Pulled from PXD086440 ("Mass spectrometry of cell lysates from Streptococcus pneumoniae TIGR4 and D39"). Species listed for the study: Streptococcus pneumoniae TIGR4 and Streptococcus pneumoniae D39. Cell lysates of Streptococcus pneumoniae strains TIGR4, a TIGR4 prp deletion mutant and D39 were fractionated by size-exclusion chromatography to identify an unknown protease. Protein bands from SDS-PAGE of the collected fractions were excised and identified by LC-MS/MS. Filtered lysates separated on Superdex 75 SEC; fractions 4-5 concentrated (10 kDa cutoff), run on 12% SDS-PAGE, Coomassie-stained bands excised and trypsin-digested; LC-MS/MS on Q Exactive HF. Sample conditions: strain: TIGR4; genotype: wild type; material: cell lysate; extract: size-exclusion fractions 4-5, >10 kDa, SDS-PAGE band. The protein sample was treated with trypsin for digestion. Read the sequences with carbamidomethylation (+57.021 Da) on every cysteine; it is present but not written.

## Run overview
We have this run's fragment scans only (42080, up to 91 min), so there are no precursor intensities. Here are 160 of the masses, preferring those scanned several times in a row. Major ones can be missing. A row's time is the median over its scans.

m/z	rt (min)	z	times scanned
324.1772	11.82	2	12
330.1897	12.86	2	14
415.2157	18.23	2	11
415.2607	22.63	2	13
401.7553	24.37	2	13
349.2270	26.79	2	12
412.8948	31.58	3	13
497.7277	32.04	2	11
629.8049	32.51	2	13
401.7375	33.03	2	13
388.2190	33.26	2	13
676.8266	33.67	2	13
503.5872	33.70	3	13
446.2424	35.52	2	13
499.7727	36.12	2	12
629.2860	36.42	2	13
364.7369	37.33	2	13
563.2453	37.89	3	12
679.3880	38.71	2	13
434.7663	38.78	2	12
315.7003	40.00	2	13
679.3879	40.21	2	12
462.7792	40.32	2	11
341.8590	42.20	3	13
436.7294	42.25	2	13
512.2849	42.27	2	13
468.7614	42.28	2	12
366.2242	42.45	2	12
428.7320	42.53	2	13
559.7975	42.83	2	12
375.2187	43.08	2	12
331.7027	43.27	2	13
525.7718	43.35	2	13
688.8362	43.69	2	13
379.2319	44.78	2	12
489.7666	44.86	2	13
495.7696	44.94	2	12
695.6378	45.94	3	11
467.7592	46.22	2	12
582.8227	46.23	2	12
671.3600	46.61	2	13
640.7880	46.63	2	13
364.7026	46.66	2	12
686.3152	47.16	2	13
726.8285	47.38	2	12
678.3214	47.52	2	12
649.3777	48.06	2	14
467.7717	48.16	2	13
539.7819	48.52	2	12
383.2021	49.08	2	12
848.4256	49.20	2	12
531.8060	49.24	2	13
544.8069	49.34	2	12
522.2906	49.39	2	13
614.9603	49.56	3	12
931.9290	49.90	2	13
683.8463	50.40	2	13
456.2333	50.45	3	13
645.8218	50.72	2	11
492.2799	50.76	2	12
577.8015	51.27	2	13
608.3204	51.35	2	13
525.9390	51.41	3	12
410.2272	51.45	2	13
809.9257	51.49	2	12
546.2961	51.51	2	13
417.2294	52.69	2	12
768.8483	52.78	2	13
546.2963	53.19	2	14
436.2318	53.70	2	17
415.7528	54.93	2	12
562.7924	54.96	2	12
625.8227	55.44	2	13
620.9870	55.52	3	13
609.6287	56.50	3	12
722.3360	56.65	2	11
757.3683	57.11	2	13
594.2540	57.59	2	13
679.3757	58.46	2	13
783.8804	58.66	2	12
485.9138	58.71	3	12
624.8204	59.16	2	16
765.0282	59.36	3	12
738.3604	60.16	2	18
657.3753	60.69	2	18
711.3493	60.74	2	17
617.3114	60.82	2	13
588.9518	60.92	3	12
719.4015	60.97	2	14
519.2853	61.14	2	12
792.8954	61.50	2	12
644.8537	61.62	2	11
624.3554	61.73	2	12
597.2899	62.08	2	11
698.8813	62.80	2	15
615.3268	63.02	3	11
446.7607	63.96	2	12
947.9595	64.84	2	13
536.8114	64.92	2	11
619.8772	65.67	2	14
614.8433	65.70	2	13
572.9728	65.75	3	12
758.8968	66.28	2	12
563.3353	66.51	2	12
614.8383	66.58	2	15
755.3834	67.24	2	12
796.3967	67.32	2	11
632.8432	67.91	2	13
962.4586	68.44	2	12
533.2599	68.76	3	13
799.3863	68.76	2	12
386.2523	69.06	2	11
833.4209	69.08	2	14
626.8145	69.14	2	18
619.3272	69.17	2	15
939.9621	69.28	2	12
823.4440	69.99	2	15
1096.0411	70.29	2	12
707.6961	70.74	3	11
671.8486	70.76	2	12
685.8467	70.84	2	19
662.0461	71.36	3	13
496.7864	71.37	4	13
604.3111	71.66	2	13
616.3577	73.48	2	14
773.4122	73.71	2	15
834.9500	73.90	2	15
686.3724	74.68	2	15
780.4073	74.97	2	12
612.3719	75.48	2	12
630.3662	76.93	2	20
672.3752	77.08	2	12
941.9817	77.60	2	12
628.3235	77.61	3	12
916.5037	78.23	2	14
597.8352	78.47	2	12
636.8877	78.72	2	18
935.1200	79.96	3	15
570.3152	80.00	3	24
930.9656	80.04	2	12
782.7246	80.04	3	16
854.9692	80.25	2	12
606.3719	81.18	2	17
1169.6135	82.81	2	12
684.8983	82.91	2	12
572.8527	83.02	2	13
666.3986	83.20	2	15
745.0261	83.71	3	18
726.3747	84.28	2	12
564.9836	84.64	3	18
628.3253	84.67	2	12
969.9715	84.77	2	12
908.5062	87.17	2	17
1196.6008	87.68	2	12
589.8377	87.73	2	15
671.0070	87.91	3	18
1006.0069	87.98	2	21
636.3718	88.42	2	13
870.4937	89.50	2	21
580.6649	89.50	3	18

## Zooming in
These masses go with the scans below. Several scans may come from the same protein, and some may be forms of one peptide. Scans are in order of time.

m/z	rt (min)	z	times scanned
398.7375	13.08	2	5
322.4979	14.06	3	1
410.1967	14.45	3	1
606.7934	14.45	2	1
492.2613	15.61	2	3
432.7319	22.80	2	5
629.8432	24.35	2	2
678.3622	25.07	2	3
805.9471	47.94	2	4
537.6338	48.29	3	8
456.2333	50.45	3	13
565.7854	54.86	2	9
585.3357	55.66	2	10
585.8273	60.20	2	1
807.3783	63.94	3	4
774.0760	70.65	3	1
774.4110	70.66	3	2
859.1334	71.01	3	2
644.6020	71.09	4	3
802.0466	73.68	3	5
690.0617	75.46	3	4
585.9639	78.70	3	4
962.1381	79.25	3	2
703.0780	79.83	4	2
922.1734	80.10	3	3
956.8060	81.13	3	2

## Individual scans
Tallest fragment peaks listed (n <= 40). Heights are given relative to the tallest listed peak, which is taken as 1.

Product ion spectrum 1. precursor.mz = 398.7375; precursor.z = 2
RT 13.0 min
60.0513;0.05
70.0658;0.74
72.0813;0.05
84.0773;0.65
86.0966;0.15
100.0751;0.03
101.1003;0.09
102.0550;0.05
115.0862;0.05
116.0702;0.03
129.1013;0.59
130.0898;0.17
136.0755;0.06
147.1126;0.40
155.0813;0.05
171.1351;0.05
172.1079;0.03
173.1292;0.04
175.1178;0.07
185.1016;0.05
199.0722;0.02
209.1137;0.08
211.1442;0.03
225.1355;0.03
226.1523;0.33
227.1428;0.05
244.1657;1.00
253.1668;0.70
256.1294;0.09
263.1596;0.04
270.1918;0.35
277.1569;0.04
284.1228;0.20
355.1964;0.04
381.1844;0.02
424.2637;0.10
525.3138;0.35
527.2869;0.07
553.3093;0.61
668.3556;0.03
Ions assigned: 70.0658 is imm(P), 86.0966 is imm(L/I), 102.0550 is imm(E), 129.1013 is y1-H2O, 147.1126 is y1, 155.0813 is int(PG), 227.1428 is y2-NH3, 244.1657 is y2, 253.1668 is b2-NH3, 270.1918 is b2, 277.1569 is b5^2, 284.1228 is int(PGE), 355.1964 is y3-H2O, 424.2637 is b4, 525.3138 is a5, 527.2869 is y5, 553.3093 is b5
Rank 1: LRPGEPK (0.95)

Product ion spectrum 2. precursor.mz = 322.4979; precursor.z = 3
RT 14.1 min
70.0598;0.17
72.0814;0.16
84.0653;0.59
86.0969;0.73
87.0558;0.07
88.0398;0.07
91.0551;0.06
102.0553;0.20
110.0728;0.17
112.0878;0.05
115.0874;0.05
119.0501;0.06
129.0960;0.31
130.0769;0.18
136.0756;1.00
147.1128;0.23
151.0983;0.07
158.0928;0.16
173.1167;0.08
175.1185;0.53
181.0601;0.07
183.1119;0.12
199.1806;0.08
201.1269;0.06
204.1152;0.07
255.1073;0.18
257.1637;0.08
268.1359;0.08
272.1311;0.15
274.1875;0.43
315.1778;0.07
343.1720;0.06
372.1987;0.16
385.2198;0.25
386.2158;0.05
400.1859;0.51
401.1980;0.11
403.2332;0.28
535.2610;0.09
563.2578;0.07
Ions assigned: 72.0814 is imm(V), 88.0398 is a1, 102.0553 is imm(E), 112.0878 is imm(R-NH3), 136.0756 is imm(Y), 158.0928 is y1-NH3, 175.1185 is y1, 255.1073 is b2-NH3, 257.1637 is y2-NH3, 272.1311 is b2, 274.1875 is y2, 315.1778 is a3, 343.1720 is b3, 385.2198 is y3-H2O, 403.2332 is y3, 535.2610 is a5, 563.2578 is b5
Rank 1: DRAGYEVR (0.99)

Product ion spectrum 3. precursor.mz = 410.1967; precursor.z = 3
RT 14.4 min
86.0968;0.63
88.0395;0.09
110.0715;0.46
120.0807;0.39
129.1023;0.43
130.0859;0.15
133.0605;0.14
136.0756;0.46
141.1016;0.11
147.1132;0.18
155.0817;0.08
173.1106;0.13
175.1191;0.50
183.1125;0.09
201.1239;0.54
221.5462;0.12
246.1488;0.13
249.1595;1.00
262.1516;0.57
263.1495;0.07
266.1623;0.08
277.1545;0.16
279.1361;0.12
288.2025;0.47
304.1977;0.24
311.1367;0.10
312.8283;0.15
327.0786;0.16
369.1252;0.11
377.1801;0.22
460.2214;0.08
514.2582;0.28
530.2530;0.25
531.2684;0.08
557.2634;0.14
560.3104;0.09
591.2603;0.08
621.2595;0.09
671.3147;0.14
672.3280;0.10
Ions assigned: 86.0968 is imm(L/I), 88.0395 is a1, 110.0715 is imm(H), 175.1191 is y1, 201.1239 is a2, 262.1516 is y2, 279.1361 is y5-CH4SO^2, 311.1367 is y5^2, 377.1801 is y3, 621.2595 is y5, 671.3147 is y6-CH4SO
Rank 1: DIHKNPM[+15.9949]DSR (0.90)

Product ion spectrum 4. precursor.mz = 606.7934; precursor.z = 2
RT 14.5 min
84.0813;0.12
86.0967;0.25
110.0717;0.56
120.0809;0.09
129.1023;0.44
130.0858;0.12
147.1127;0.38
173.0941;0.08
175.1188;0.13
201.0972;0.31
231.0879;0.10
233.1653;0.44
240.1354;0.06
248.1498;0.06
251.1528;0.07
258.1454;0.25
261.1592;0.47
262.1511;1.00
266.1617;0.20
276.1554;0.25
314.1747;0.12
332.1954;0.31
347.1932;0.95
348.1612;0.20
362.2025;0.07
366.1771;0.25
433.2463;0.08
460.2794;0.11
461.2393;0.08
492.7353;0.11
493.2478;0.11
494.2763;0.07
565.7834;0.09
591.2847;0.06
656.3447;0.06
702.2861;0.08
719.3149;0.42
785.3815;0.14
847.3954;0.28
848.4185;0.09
Ions assigned: 84.0813 is imm(K-NH3), 86.0967 is imm(L/I), 110.0717 is imm(H), 175.1188 is y1, 262.1511 is y2, 366.1771 is b3, 492.7353 is y8^2, 494.2763 is b4, 591.2847 is b5-NH3, 702.2861 is y6-NH3, 719.3149 is y6
Rank 1: DIHKNPMDSR (0.99)

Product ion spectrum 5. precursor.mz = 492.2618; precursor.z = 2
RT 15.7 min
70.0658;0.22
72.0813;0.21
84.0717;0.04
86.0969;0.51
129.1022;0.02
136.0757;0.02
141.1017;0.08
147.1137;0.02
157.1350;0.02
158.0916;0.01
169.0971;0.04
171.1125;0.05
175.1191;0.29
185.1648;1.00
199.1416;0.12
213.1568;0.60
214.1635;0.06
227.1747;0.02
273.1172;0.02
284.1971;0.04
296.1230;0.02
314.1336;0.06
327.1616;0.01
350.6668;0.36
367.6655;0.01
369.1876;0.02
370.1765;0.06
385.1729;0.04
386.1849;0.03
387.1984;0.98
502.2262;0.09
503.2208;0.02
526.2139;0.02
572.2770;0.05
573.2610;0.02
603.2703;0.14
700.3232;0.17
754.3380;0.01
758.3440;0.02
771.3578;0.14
Ions assigned: 70.0658 is imm(P), 72.0813 is imm(V), 86.0969 is imm(L/I), 141.1017 is int(AP-CO), 158.0916 is y1-NH3, 169.0971 is int(AP), 175.1191 is y1, 185.1648 is a2, 213.1568 is b2, 273.1172 is y2-NH3, 284.1971 is b3, 296.1230 is int(PTD-H2O), 314.1336 is int(PTD), 350.6668 is y6^2, 369.1876 is y3-H2O, 370.1765 is y3-NH3, 385.1729 is int(APTD), 386.1849 is y7^2, 387.1984 is y3, 502.2262 is y4, 526.2139 is int(PTDPD), 603.2703 is y5, 700.3232 is y6, 754.3380 is y7-NH3, 771.3578 is y7
Rank 1: VIAPTDPDR (0.99)

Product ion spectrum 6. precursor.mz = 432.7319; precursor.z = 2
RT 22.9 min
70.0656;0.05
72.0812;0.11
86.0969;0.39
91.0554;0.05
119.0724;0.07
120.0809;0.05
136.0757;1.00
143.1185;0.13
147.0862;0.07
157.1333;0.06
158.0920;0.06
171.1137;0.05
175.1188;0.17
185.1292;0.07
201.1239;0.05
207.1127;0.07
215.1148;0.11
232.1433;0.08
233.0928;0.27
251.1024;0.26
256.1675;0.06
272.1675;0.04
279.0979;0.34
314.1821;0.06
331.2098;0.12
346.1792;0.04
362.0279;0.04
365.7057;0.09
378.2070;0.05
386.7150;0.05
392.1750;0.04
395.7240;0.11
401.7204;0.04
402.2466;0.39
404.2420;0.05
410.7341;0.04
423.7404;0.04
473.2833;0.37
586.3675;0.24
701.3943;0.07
Ions assigned: 72.0812 is imm(V), 86.0969 is imm(L/I), 136.0757 is imm(Y), 143.1185 is int(AV-CO), 157.1333 is int(LA-CO), 158.0920 is y1-NH3, 171.1137 is int(AV), 175.1188 is y1, 185.1292 is int(LA), 215.1148 is y2-NH3, 232.1433 is y2, 251.1024 is a2, 256.1675 is int(LAA), 279.0979 is b2, 314.1821 is y3-NH3, 331.2098 is y3, 402.2466 is y4, 473.2833 is y5, 586.3675 is y6, 701.3943 is y7
Rank 1: YDLAAVGR (0.99)

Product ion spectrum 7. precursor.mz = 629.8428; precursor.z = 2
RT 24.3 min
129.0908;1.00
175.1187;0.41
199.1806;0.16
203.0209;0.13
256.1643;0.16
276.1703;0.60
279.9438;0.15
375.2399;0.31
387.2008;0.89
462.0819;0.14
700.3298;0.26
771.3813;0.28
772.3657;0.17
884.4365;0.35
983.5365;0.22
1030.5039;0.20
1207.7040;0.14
Against scan 5, the neutral mass is about 275.16 Da heavier. Recurring here: scan 5's y1, y3 and y6.
Ions assigned: 175.1187 is y1, 276.1703 is b2, 375.2399 is b3, 387.2008 is y3, 700.3298 is y6, 884.4365 is y8
Rank 1: FKVIAPTDPDR (0.99)

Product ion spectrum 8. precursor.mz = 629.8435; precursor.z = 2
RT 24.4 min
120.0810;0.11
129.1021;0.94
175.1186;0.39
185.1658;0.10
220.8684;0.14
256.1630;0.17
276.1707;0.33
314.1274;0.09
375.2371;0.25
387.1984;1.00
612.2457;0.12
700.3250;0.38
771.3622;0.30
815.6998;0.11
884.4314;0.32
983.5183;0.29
Same precursor as scan 7 and at about the same time. Recurring here: that scan's b2, b3, y1, y3 and y6.
Ions assigned: 120.0810 is imm(F), 175.1186 is y1, 276.1707 is b2, 375.2371 is b3, 387.1984 is y3, 700.3250 is y6, 771.3622 is y7, 983.5183 is y9
Rank 1: FKVIAPTDPDR (0.99)

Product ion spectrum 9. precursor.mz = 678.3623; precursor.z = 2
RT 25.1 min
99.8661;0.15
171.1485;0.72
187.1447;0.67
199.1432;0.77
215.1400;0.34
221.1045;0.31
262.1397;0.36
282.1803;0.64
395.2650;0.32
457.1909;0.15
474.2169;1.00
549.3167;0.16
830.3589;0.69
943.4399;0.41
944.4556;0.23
Ions assigned: 171.1485 is a2, 187.1447 is int(TI-CO), 199.1432 is b2, 215.1400 is int(TI), 262.1397 is y2, 282.1803 is b3-H2O, 395.2650 is b4-H2O, 457.1909 is y4-NH3, 474.2169 is y4, 830.3589 is y8, 943.4399 is y9
Rank 1: VVTIIGNANPDDK (0.90)

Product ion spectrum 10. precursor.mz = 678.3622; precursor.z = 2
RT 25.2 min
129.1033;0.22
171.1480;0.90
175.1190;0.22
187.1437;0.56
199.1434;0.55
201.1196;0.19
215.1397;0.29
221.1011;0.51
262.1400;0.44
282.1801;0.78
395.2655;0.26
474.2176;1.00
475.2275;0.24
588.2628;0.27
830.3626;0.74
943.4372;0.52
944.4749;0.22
Same precursor as scan 9 and at about the same time. Recurring here: scan 9's b2, y2, y4, y8 and y9.
Ions assigned: 129.1033 is y1-H2O, 171.1480 is a2, 187.1437 is int(TI-CO), 199.1434 is b2, 215.1397 is int(TI), 262.1400 is y2, 282.1801 is b3-H2O, 395.2655 is b4-H2O, 474.2176 is y4, 588.2628 is y5, 830.3626 is y8, 943.4372 is y9
Rank 1: VVTIIGNANPDDK (0.99)

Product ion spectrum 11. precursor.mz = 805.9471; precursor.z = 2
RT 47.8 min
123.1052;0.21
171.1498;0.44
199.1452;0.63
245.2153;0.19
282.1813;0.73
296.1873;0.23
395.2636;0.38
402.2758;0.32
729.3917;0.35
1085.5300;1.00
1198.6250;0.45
Relative to scan 9, this peptide measures about 255.17 Da heavier. The peaks in common include scan 9's b2. Shifted by that mass: that scan's y4 to 729.3917 (y6 here), y8 to 1085.5300 (y10 here), y9 to 1198.6250 (y11 here).
Ions assigned: 171.1498 is a2, 199.1452 is b2, 282.1813 is b3-H2O, 395.2636 is b4-H2O, 729.3917 is y6, 1085.5300 is y10, 1198.6250 is y11
Rank 1: VVTIIGNANPDDKVR (0.90)

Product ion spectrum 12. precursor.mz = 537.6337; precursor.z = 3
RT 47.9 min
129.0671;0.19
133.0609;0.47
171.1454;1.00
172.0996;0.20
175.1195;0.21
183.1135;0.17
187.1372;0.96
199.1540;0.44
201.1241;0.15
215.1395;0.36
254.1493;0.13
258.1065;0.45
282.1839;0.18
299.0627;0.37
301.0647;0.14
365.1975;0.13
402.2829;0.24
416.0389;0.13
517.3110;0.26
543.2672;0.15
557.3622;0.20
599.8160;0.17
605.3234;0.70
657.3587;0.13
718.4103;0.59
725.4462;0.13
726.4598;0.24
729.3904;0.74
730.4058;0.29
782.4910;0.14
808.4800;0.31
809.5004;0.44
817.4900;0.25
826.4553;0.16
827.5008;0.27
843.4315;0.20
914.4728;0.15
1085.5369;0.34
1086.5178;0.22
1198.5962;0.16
Relative to scan 9, this peptide measures about 255.17 Da heavier. Shifted by that mass: scan 9's y2 to 517.3110 (y4 here), y4 to 729.3904 (y6 here), y8 to 1085.5369 (y10 here).
Ions assigned: 175.1195 is y1, 282.1839 is b3-H2O, 365.1975 is y6^2, 402.2829 is y3, 517.3110 is y4, 543.2672 is y10^2, 599.8160 is y11^2, 729.3904 is y6, 843.4315 is y7, 914.4728 is y8, 1085.5369 is y10
Rank 1: VVTIIGNANPDDKVR (0.95)

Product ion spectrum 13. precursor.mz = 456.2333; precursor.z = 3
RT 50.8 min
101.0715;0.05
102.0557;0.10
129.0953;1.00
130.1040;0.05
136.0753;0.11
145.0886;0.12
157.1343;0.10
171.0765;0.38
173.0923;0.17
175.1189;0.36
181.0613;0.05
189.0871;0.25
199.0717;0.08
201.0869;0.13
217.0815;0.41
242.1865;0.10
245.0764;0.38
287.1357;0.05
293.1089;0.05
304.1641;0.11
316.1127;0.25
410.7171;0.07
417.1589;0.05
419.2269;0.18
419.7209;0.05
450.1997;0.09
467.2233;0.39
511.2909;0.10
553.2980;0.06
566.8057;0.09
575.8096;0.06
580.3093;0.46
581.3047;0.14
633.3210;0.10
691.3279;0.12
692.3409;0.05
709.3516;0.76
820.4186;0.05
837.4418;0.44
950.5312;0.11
Ions assigned: 102.0557 is imm(E), 136.0753 is imm(Y), 173.0923 is int(EA-CO), 175.1189 is y1, 189.0871 is a2, 199.0717 is b2-H2O, 201.0869 is int(EA), 217.0815 is b2, 242.1865 is int(LK), 245.0764 is int(DE), 287.1357 is y2-NH3, 304.1641 is y2, 316.1127 is int(DEA), 410.7171 is y6-NH3^2, 417.1589 is b4, 419.2269 is y6^2, 450.1997 is y3-NH3, 467.2233 is y3, 511.2909 is y8^2, 566.8057 is y9-H2O^2, 575.8096 is y9^2, 580.3093 is y4, 633.3210 is y10^2, 709.3516 is y5, 820.4186 is y6-NH3, 837.4418 is y6, 950.5312 is y7
Rank 1: TDEALKEIYER (0.99)

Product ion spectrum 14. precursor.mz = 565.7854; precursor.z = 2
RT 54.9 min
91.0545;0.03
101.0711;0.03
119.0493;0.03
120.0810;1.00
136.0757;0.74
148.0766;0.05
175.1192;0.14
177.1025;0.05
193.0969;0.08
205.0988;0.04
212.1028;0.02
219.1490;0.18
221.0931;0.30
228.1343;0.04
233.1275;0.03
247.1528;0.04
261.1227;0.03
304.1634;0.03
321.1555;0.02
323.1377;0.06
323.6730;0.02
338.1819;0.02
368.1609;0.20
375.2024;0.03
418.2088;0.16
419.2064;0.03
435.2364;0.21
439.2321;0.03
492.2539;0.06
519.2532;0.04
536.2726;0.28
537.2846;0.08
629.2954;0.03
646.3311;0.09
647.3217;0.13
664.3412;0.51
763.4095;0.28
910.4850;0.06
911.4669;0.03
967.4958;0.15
Ions assigned: 101.0711 is imm(Q), 120.0810 is imm(F), 136.0757 is imm(Y), 175.1192 is y1, 177.1025 is int(GF-CO), 193.0969 is a2, 205.0988 is int(GF), 221.0931 is b2, 228.1343 is int(VQ), 233.1275 is int(PY-CO), 261.1227 is int(PY), 304.1634 is int(GFV), 321.1555 is y2-NH3, 323.6730 is y5-H2O^2, 338.1819 is y2, 368.1609 is b3, 375.2024 is int(FVQ), 418.2088 is y3-NH3, 435.2364 is y3, 519.2532 is y4-NH3, 646.3311 is y5-H2O, 647.3217 is y5-NH3, 664.3412 is y5, 763.4095 is y6, 910.4850 is y7, 967.4958 is y8
Rank 1: YGFVQTPYR (0.99)

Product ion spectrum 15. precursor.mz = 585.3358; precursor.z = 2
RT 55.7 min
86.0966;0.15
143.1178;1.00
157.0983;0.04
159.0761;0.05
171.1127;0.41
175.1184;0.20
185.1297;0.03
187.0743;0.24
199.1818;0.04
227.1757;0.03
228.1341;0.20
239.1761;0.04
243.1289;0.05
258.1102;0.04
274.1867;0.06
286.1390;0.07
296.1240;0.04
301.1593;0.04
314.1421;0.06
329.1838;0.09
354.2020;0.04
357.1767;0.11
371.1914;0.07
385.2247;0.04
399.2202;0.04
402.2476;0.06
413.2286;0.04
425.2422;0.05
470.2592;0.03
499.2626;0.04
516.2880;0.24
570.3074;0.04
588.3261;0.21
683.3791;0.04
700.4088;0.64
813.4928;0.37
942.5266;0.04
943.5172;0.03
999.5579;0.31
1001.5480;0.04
Ions assigned: 86.0966 is imm(L/I), 143.1178 is a2, 157.0983 is int(VG), 171.1127 is b2, 175.1184 is y1, 185.1297 is int(LA), 199.1818 is int(LL-CO), 227.1757 is int(LL), 228.1341 is b3, 274.1867 is y2, 286.1390 is int(VGE), 329.1838 is a4, 357.1767 is b4, 399.2202 is int(VGEL), 402.2476 is y3, 470.2592 is b5, 499.2626 is y4-NH3, 516.2880 is y4, 683.3791 is y6-NH3, 700.4088 is y6, 813.4928 is y7, 942.5266 is y8, 999.5579 is y9
Rank 1: AVGELLANQVR (0.99)

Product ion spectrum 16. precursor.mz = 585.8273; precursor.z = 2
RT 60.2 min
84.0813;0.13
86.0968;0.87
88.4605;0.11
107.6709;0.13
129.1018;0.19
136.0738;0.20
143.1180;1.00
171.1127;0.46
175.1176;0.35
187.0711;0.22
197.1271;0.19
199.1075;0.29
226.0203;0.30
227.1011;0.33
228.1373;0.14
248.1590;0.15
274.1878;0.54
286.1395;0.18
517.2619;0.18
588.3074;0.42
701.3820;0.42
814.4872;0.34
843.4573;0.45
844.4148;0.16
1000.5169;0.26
Against scan 15, the neutral mass is about 0.98 Da heavier. Shared peaks include scan 15's b2, b3, y1 and y2. Moved by the same mass: that scan's y6 to 701.3820, y7 to 814.4872.
Ions assigned: 86.0968 is imm(L/I), 143.1180 is a2, 171.1127 is b2, 175.1176 is y1, 187.0711 is int(GE), 228.1373 is b3, 274.1878 is y2, 286.1395 is int(VGE), 588.3074 is y5, 701.3820 is y6, 814.4872 is y7
Rank 1: AVGELLANQ[+0.9840]VR (0.60); AVGELLAN[+0.9840]QVR (0.40)
Too few site-determining ions to place the modification firmly.

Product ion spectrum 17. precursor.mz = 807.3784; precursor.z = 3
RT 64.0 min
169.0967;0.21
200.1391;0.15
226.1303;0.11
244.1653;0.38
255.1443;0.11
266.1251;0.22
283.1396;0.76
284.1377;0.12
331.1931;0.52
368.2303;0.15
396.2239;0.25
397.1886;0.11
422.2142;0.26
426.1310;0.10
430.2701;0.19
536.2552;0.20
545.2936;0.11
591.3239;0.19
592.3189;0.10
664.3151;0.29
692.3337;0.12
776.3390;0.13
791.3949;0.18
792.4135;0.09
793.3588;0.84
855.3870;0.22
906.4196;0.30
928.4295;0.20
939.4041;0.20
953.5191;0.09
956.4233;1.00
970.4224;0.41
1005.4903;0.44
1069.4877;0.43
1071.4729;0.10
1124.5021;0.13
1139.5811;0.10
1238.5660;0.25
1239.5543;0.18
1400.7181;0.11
Ions assigned: 169.0967 is int(PA), 244.1653 is y2, 266.1251 is b2, 283.1396 is int(PAN), 331.1931 is y3, 396.2239 is int(PANI), 397.1886 is b7^2, 422.2142 is b4, 426.1310 is int(DYM[+15.9949]), 430.2701 is y4, 536.2552 is b5, 545.2936 is y5, 664.3151 is b6, 692.3337 is y6, 776.3390 is b7-NH3, 791.3949 is y7-CH4SO, 793.3588 is b7, 855.3870 is y7, 906.4196 is y8-CH4SO, 928.4295 is a8, 939.4041 is b8-NH3, 956.4233 is b8, 970.4224 is y8, 1005.4903 is y9-CH4SO, 1069.4877 is y9, 1124.5021 is b10, 1238.5660 is b11
Rank 1: HQGVNQEYPANIVDYM[+15.9949]DVSPK (0.99)

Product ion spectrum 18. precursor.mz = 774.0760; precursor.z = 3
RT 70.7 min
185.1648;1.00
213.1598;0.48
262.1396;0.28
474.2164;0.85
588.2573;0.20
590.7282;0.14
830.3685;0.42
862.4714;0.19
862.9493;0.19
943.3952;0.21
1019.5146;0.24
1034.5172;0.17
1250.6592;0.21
Relative to scan 9, the neutral mass is about 964.50 Da heavier. Shared peaks include that scan's y2, y4 and y8.
Ions assigned: 185.1648 is a2, 213.1598 is b2, 262.1396 is y2, 474.2164 is y4, 588.2573 is y5, 830.3685 is y8
Rank 1: VIAPTDPDRVVTIIGNANPDDK (0.60); another sequence or form (0.40)

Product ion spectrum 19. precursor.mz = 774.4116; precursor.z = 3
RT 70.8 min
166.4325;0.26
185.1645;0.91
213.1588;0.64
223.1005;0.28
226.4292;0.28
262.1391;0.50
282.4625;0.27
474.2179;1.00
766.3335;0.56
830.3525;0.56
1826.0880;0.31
Ions assigned: 185.1645 is a2, 213.1588 is b2, 262.1391 is y2, 474.2179 is y4, 830.3525 is y8
Rank 1: VIAPTDPDRVVTIIGNANPDDK selected as M+1 (0.60); another sequence or form (0.40)

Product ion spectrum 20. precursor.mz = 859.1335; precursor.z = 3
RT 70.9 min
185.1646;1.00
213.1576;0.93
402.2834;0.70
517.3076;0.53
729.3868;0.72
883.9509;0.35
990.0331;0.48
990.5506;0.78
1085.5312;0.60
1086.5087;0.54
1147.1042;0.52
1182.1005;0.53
Relative to scan 12, the neutral mass is about 964.50 Da heavier. Recurring here: that scan's y3, y4, y6 and y10.
Ions assigned: 185.1646 is a2, 213.1576 is b2, 402.2834 is y3, 517.3076 is y4, 729.3868 is y6, 990.0331 is y18^2, 1085.5312 is y10
Rank 1: VIAPTDPDRVVTIIGNANPDDKVR (0.90)

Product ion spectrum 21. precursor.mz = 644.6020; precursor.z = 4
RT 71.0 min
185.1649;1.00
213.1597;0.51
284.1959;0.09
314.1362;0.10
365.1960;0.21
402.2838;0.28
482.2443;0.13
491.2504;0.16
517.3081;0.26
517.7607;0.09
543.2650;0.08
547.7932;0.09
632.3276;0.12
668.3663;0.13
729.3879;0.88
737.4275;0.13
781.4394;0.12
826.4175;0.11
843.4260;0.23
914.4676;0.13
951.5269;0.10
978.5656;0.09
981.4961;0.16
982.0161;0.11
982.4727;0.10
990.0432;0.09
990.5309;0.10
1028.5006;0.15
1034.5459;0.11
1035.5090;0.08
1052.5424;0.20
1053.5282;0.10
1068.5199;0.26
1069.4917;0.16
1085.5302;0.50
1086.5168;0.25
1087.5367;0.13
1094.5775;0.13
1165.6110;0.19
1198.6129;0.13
Same neutral mass as scan 20, at another charge and at about the same time. The peaks in common include scan 20's b2, y3, y4, y6, y10 and y18^2.
Ions assigned: 185.1649 is a2, 213.1597 is b2, 284.1959 is b3, 314.1362 is int(PTD), 365.1960 is y6^2, 402.2838 is y3, 517.3081 is y4, 543.2650 is y10^2, 632.3276 is y5, 668.3663 is int(PDRVVT), 729.3879 is y6, 737.4275 is b14-NH3^2, 826.4175 is y7-NH3, 843.4260 is y7, 914.4676 is y8, 990.0432 is y18^2, 1028.5006 is y9, 1068.5199 is y10-NH3, 1085.5302 is y10, 1087.5367 is b21^2, 1198.6129 is y11
Rank 1: VIAPTDPDRVVTIIGNANPDDKVR (0.99)

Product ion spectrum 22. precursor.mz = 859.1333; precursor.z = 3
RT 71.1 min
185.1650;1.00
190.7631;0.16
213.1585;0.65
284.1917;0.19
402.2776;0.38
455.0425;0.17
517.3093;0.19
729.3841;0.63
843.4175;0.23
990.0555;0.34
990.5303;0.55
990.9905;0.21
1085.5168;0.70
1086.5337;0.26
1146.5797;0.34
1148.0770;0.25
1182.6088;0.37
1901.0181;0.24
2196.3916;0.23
The same precursor as scan 20 and at about the same time. Shared peaks include that scan's b2, y3, y4, y6, y10 and y18^2.
Ions assigned: 185.1650 is a2, 213.1585 is b2, 284.1917 is b3, 402.2776 is y3, 517.3093 is y4, 729.3841 is y6, 843.4175 is y7, 990.0555 is y18^2, 1085.5168 is y10, 1146.5797 is y21^2
Rank 1: VIAPTDPDRVVTIIGNANPDDKVR (0.90)

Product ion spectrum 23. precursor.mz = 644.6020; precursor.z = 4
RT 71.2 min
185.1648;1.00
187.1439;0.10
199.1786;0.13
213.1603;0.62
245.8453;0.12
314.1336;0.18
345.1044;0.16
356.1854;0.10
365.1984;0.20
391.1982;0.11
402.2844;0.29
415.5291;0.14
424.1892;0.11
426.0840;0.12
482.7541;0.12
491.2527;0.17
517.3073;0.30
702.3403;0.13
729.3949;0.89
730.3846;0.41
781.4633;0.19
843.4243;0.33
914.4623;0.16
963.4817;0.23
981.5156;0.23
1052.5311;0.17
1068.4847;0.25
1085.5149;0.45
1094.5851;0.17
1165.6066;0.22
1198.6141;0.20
The same precursor as scan 21 and at about the same time. The peaks in common include that scan's y3, y4, y6, y6^2, y7, y8, y10 and y11.
Ions assigned: 185.1648 is a2, 213.1603 is b2, 314.1336 is int(PTD), 365.1984 is y6^2, 402.2844 is y3, 517.3073 is y4, 729.3949 is y6, 843.4243 is y7, 914.4623 is y8, 981.5156 is y18-NH3^2, 1085.5149 is y10, 1198.6141 is y11
Rank 1: VIAPTDPDRVVTIIGNANPDDKVR (0.90)

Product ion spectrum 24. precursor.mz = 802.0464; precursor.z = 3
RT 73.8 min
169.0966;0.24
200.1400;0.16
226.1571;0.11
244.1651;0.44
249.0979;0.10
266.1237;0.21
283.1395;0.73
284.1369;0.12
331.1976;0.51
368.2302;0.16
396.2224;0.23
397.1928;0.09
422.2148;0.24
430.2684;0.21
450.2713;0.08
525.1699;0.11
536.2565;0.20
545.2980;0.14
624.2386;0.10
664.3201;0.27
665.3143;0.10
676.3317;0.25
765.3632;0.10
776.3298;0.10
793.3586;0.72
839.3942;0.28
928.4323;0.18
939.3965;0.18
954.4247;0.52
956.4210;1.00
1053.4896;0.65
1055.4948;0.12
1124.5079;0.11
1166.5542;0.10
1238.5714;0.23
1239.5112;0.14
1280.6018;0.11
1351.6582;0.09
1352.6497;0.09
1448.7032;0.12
Relative to scan 17, this peptide measures about 16.00 Da lighter. The peaks in common include scan 17's b7, b8, b10, b11, y2, y3, y4 and y5. Shifted by that mass: scan 17's y6 to 676.3317, y7 to 839.3942, y8 to 954.4247.
Ions assigned: 169.0966 is int(PA), 226.1571 is y2-H2O, 244.1651 is y2, 249.0979 is b2-NH3, 266.1237 is b2, 283.1395 is int(PAN), 331.1976 is y3, 396.2224 is int(PANI), 422.2148 is b4, 430.2684 is y4, 536.2565 is b5, 545.2980 is y5, 664.3201 is b6, 676.3317 is y6, 765.3632 is a7, 776.3298 is b7-NH3, 793.3586 is b7, 839.3942 is y7, 928.4323 is a8, 939.3965 is b8-NH3, 954.4247 is y8, 956.4210 is b8, 1053.4896 is b9, 1124.5079 is b10, 1166.5542 is y10, 1238.5714 is b11, 1280.6018 is y11, 1351.6582 is b12, 1448.7032 is y13
Rank 1: HQGVNQEYPANIVDYMDVSPK (0.99)

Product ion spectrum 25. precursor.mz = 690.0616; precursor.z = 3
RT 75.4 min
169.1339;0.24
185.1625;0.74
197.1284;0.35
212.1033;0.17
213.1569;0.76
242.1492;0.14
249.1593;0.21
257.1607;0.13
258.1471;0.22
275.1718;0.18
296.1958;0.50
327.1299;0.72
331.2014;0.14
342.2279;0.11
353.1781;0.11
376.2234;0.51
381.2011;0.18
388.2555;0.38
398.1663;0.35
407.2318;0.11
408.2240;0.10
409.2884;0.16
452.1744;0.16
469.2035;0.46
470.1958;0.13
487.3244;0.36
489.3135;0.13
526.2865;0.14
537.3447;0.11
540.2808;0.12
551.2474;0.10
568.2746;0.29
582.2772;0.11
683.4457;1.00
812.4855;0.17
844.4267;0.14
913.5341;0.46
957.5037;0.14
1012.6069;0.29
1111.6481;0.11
Ions assigned: 169.1339 is int(PV-CO), 185.1625 is a2, 197.1284 is int(PV), 212.1033 is int(PN), 213.1569 is b2, 242.1492 is int(LQ), 257.1607 is y2-H2O, 258.1471 is y2-NH3, 275.1718 is y2, 296.1958 is int(PVV), 327.1299 is int(PND), 342.2279 is y6^2, 376.2234 is b3, 388.2555 is y3, 398.1663 is int(PNDA), 469.2035 is int(PNDAA), 487.3244 is y4, 489.3135 is b4, 568.2746 is int(PNDAAV), 683.4457 is y6, 812.4855 is y7, 913.5341 is y8, 957.5037 is b9, 1012.6069 is y9
Rank 1: IVYIPNDAAVVTEPVVLQK (0.99)

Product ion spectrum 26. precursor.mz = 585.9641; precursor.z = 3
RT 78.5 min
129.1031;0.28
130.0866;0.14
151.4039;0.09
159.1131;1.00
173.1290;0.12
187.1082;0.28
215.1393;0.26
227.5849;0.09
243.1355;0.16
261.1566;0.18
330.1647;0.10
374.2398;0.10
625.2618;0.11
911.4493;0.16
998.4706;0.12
Ions assigned: 129.1031 is y1-H2O, 130.0866 is y1-NH3, 159.1131 is a2, 187.1082 is b2, 215.1393 is int(IE-CO), 243.1355 is int(IE), 261.1566 is y2, 330.1647 is int(IES), 374.2398 is y3, 911.4493 is y8, 998.4706 is y9
Rank 1: SVIESIESHLDGDLNK (0.90)

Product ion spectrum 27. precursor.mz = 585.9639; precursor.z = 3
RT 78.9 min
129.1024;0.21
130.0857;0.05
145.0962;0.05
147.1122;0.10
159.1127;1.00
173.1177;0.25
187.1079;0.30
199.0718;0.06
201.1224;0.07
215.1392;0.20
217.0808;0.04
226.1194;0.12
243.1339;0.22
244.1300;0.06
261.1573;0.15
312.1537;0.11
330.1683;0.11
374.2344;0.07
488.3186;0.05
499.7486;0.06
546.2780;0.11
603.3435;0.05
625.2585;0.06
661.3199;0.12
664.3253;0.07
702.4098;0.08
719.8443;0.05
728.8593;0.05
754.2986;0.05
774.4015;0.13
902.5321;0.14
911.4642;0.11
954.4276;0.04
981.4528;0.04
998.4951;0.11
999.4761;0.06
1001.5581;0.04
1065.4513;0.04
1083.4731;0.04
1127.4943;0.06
The same precursor as scan 26 and at about the same time. Shared peaks include that scan's b2, y2, y3 and y8.
Ions assigned: 129.1024 is y1-H2O, 130.0857 is y1-NH3, 147.1122 is y1, 159.1127 is a2, 187.1079 is b2, 199.0718 is int(ES-H2O), 201.1224 is int(SI), 215.1392 is int(IE-CO), 217.0808 is int(ES), 243.1339 is int(IE), 244.1300 is y2-NH3, 261.1573 is y2, 312.1537 is int(IES-H2O), 330.1683 is int(IES), 374.2344 is y3, 499.7486 is y9^2, 546.2780 is y5, 661.3199 is y6, 664.3253 is y12^2, 719.8443 is y13-H2O^2, 728.8593 is y13^2, 774.4015 is y7, 911.4642 is y8, 981.4528 is y9-NH3, 998.4951 is y9
Rank 1: SVIESIESHLDGDLNK (0.99)

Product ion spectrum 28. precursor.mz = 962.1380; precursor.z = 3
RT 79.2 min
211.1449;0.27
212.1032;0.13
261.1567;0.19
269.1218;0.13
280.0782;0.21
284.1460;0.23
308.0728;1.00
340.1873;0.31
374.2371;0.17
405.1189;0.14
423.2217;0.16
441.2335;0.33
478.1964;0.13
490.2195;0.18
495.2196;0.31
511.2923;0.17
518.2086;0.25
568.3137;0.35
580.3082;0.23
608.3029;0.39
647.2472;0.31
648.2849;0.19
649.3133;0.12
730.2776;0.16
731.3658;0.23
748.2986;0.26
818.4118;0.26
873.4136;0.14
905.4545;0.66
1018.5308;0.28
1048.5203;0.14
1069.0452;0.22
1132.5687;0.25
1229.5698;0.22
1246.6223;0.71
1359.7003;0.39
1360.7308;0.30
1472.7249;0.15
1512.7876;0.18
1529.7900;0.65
Ions assigned: 211.1449 is int(PI), 212.1032 is int(PN), 261.1567 is y2, 269.1218 is int(GPN), 280.0782 is a2, 308.0728 is b2, 340.1873 is int(PIE), 374.2371 is y3, 405.1189 is b3, 441.2335 is int(PIET), 495.2196 is int(PEGPN), 511.2923 is y4, 518.2086 is b4, 568.3137 is y5, 608.3029 is int(PEGPNI), 647.2472 is b5, 730.2776 is b6-H2O, 748.2986 is b6, 818.4118 is y7, 905.4545 is y8, 1018.5308 is y9, 1069.0452 is y20^2, 1132.5687 is y10, 1229.5698 is y11-NH3, 1246.6223 is y11, 1359.7003 is y12, 1512.7876 is y14-NH3, 1529.7900 is y14
Rank 1: M[+15.9949]CPIETPEGPNIGLINNLSSYGHLNK (0.99)

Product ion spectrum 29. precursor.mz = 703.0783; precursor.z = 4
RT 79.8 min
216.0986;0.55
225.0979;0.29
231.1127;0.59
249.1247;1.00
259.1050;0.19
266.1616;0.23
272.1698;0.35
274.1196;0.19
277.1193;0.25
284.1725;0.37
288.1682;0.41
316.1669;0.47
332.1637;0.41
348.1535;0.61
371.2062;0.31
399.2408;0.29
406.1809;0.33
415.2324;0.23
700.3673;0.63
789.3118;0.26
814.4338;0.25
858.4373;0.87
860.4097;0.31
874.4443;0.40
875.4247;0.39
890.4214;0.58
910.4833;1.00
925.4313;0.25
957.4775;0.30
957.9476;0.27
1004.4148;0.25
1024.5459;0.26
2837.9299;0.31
Ions assigned: 249.1247 is a2, 259.1050 is b2-H2O, 266.1616 is y2-H2O, 277.1193 is b2, 284.1725 is y2, 371.2062 is y3, 406.1809 is b3-H2O, 700.3673 is y6, 1024.5459 is y9
Rank 1: EFFGSSQLSQFM[+15.9949]DQHNPLSELSHK (0.90)

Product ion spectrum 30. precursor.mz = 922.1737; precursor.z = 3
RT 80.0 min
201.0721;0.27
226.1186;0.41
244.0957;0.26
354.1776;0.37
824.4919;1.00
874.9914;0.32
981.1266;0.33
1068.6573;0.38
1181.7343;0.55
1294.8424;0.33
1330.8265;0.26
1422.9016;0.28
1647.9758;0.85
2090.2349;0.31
Ions assigned: 201.0721 is b2-H2O, 226.1186 is int(PQ), 354.1776 is int(PQQ), 824.4919 is y15^2, 1068.6573 is y10, 1181.7343 is y11, 1294.8424 is y12, 1422.9016 is y13, 1647.9758 is y15, 2090.2349 is y19
Rank 1: MSVQDNEVLTPQQIINIRPVTAAVK (0.90)

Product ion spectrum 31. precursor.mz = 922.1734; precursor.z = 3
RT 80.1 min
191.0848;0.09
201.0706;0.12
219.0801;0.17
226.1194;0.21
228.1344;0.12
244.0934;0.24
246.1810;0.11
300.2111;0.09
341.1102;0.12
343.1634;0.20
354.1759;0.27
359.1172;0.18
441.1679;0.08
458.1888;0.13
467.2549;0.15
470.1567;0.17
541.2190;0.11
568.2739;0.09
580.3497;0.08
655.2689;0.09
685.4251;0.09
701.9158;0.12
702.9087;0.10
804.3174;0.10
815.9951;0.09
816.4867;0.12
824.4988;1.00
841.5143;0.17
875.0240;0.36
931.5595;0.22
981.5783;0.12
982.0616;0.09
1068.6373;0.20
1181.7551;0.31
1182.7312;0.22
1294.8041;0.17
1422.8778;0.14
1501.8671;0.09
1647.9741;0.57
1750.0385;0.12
The same precursor as scan 30 and at about the same time. Shared peaks include scan 30's y10, y13, y15 and y15^2.
Ions assigned: 191.0848 is a2, 201.0706 is b2-H2O, 219.0801 is b2, 226.1194 is int(PQ), 228.1344 is int(VQ), 244.0934 is int(QD), 246.1810 is y2, 341.1102 is int(DNE-H2O), 343.1634 is int(VQD), 354.1759 is int(PQQ), 359.1172 is int(DNE), 458.1888 is int(DNEV), 685.4251 is y7, 804.3174 is b7, 815.9951 is y15-NH3^2, 824.4988 is y15^2, 841.5143 is y8, 875.0240 is y16^2, 931.5595 is y17^2, 1068.6373 is y10, 1294.8041 is y12, 1422.8778 is y13, 1647.9741 is y15
Rank 1: MSVQDNEVLTPQQIINIRPVTAAVK (0.99)

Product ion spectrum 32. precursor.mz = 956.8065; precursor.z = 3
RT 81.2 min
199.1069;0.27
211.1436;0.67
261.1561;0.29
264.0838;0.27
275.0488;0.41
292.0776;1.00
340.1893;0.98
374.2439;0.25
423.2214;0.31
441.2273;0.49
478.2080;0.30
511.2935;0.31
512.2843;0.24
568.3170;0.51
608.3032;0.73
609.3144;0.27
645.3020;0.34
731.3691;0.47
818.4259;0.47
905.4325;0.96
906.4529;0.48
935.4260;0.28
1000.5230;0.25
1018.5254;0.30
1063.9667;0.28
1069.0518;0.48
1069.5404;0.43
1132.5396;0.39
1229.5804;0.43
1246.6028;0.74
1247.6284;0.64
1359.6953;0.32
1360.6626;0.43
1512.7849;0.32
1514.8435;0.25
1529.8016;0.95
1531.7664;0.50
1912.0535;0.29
Against scan 28, this peptide measures about 15.99 Da lighter. Recurring here: that scan's y4, y5, y7, y9, y11, y12, y14 and y20^2. Shifted by that mass: scan 28's b2 to 292.0776.
Ions assigned: 199.1069 is int(TP), 211.1436 is int(PI), 261.1561 is y2, 264.0838 is a2, 292.0776 is b2, 374.2439 is y3, 511.2935 is y4, 568.3170 is y5, 608.3032 is int(PEGPNI), 731.3691 is y6, 818.4259 is y7, 905.4325 is y8, 1000.5230 is y9-H2O, 1018.5254 is y9, 1069.0518 is y20^2, 1229.5804 is y11-NH3, 1246.6028 is y11, 1359.6953 is y12, 1360.6626 is y25-NH3^2, 1512.7849 is y14-NH3, 1529.8016 is y14
Rank 1: MCPIETPEGPNIGLINNLSSYGHLNK (0.99)

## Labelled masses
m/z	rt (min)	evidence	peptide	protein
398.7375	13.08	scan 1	LRPGEPK	rpoB
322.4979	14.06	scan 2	DRAGYEVR	rpoB
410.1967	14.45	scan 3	DIHKNPM[+15.9949]DSR	rpoB
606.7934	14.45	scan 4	DIHKNPMDSR	rpoB
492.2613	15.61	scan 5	VIAPTDPDR	rpoB
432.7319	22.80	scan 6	YDLAAVGR	rpoB
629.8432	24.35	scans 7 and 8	FKVIAPTDPDR	rpoB
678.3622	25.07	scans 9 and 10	VVTIIGNANPDDK	rpoB
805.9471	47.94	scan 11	VVTIIGNANPDDKVR	rpoB
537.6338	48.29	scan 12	VVTIIGNANPDDKVR	rpoB
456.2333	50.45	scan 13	TDEALKEIYER	rpoB
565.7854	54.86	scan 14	YGFVQTPYR	rpoB
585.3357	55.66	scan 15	AVGELLANQVR	rpoB
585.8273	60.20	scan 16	AVGELLANQ[+0.9840]VR (site uncertain)	rpoB
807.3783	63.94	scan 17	HQGVNQEYPANIVDYM[+15.9949]DVSPK	rpoB
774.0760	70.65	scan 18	VIAPTDPDRVVTIIGNANPDDK (uncertain)	rpoB, if the peptide is right
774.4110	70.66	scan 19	VIAPTDPDRVVTIIGNANPDDK selected as M+1 (uncertain)	rpoB, if the peptide is right
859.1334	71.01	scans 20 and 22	VIAPTDPDRVVTIIGNANPDDKVR	rpoB
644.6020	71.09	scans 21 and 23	VIAPTDPDRVVTIIGNANPDDKVR	rpoB
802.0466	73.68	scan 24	HQGVNQEYPANIVDYMDVSPK	rpoB
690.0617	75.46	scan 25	IVYIPNDAAVVTEPVVLQK	rpoB
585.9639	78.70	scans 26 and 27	SVIESIESHLDGDLNK	rpoB
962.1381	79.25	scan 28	M[+15.9949]CPIETPEGPNIGLINNLSSYGHLNK	rpoB
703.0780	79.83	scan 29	EFFGSSQLSQFM[+15.9949]DQHNPLSELSHK	rpoB
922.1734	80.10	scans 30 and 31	MSVQDNEVLTPQQIINIRPVTAAVK	rpoB
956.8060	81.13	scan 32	MCPIETPEGPNIGLINNLSSYGHLNK	rpoB

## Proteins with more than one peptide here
- Scans 1, 2, 3, 4, 5, 6, 7, 8, 9, 10, 11, 12, 13, 14, 15, 16, 17, 20, 21, 22, 23, 24, 25, 26, 27, 28, 29, 30, 31 and 32: 18 peptides of DNA-directed RNA polymerase subunit beta (rpoB, Q97NQ7). These scans cover residues 224-251, 270-277, 318-378, 415-425, 439-487, 501-508, 518-552 and 600-620 of its 1203 residues. Scans 18 and 19 may belong here too.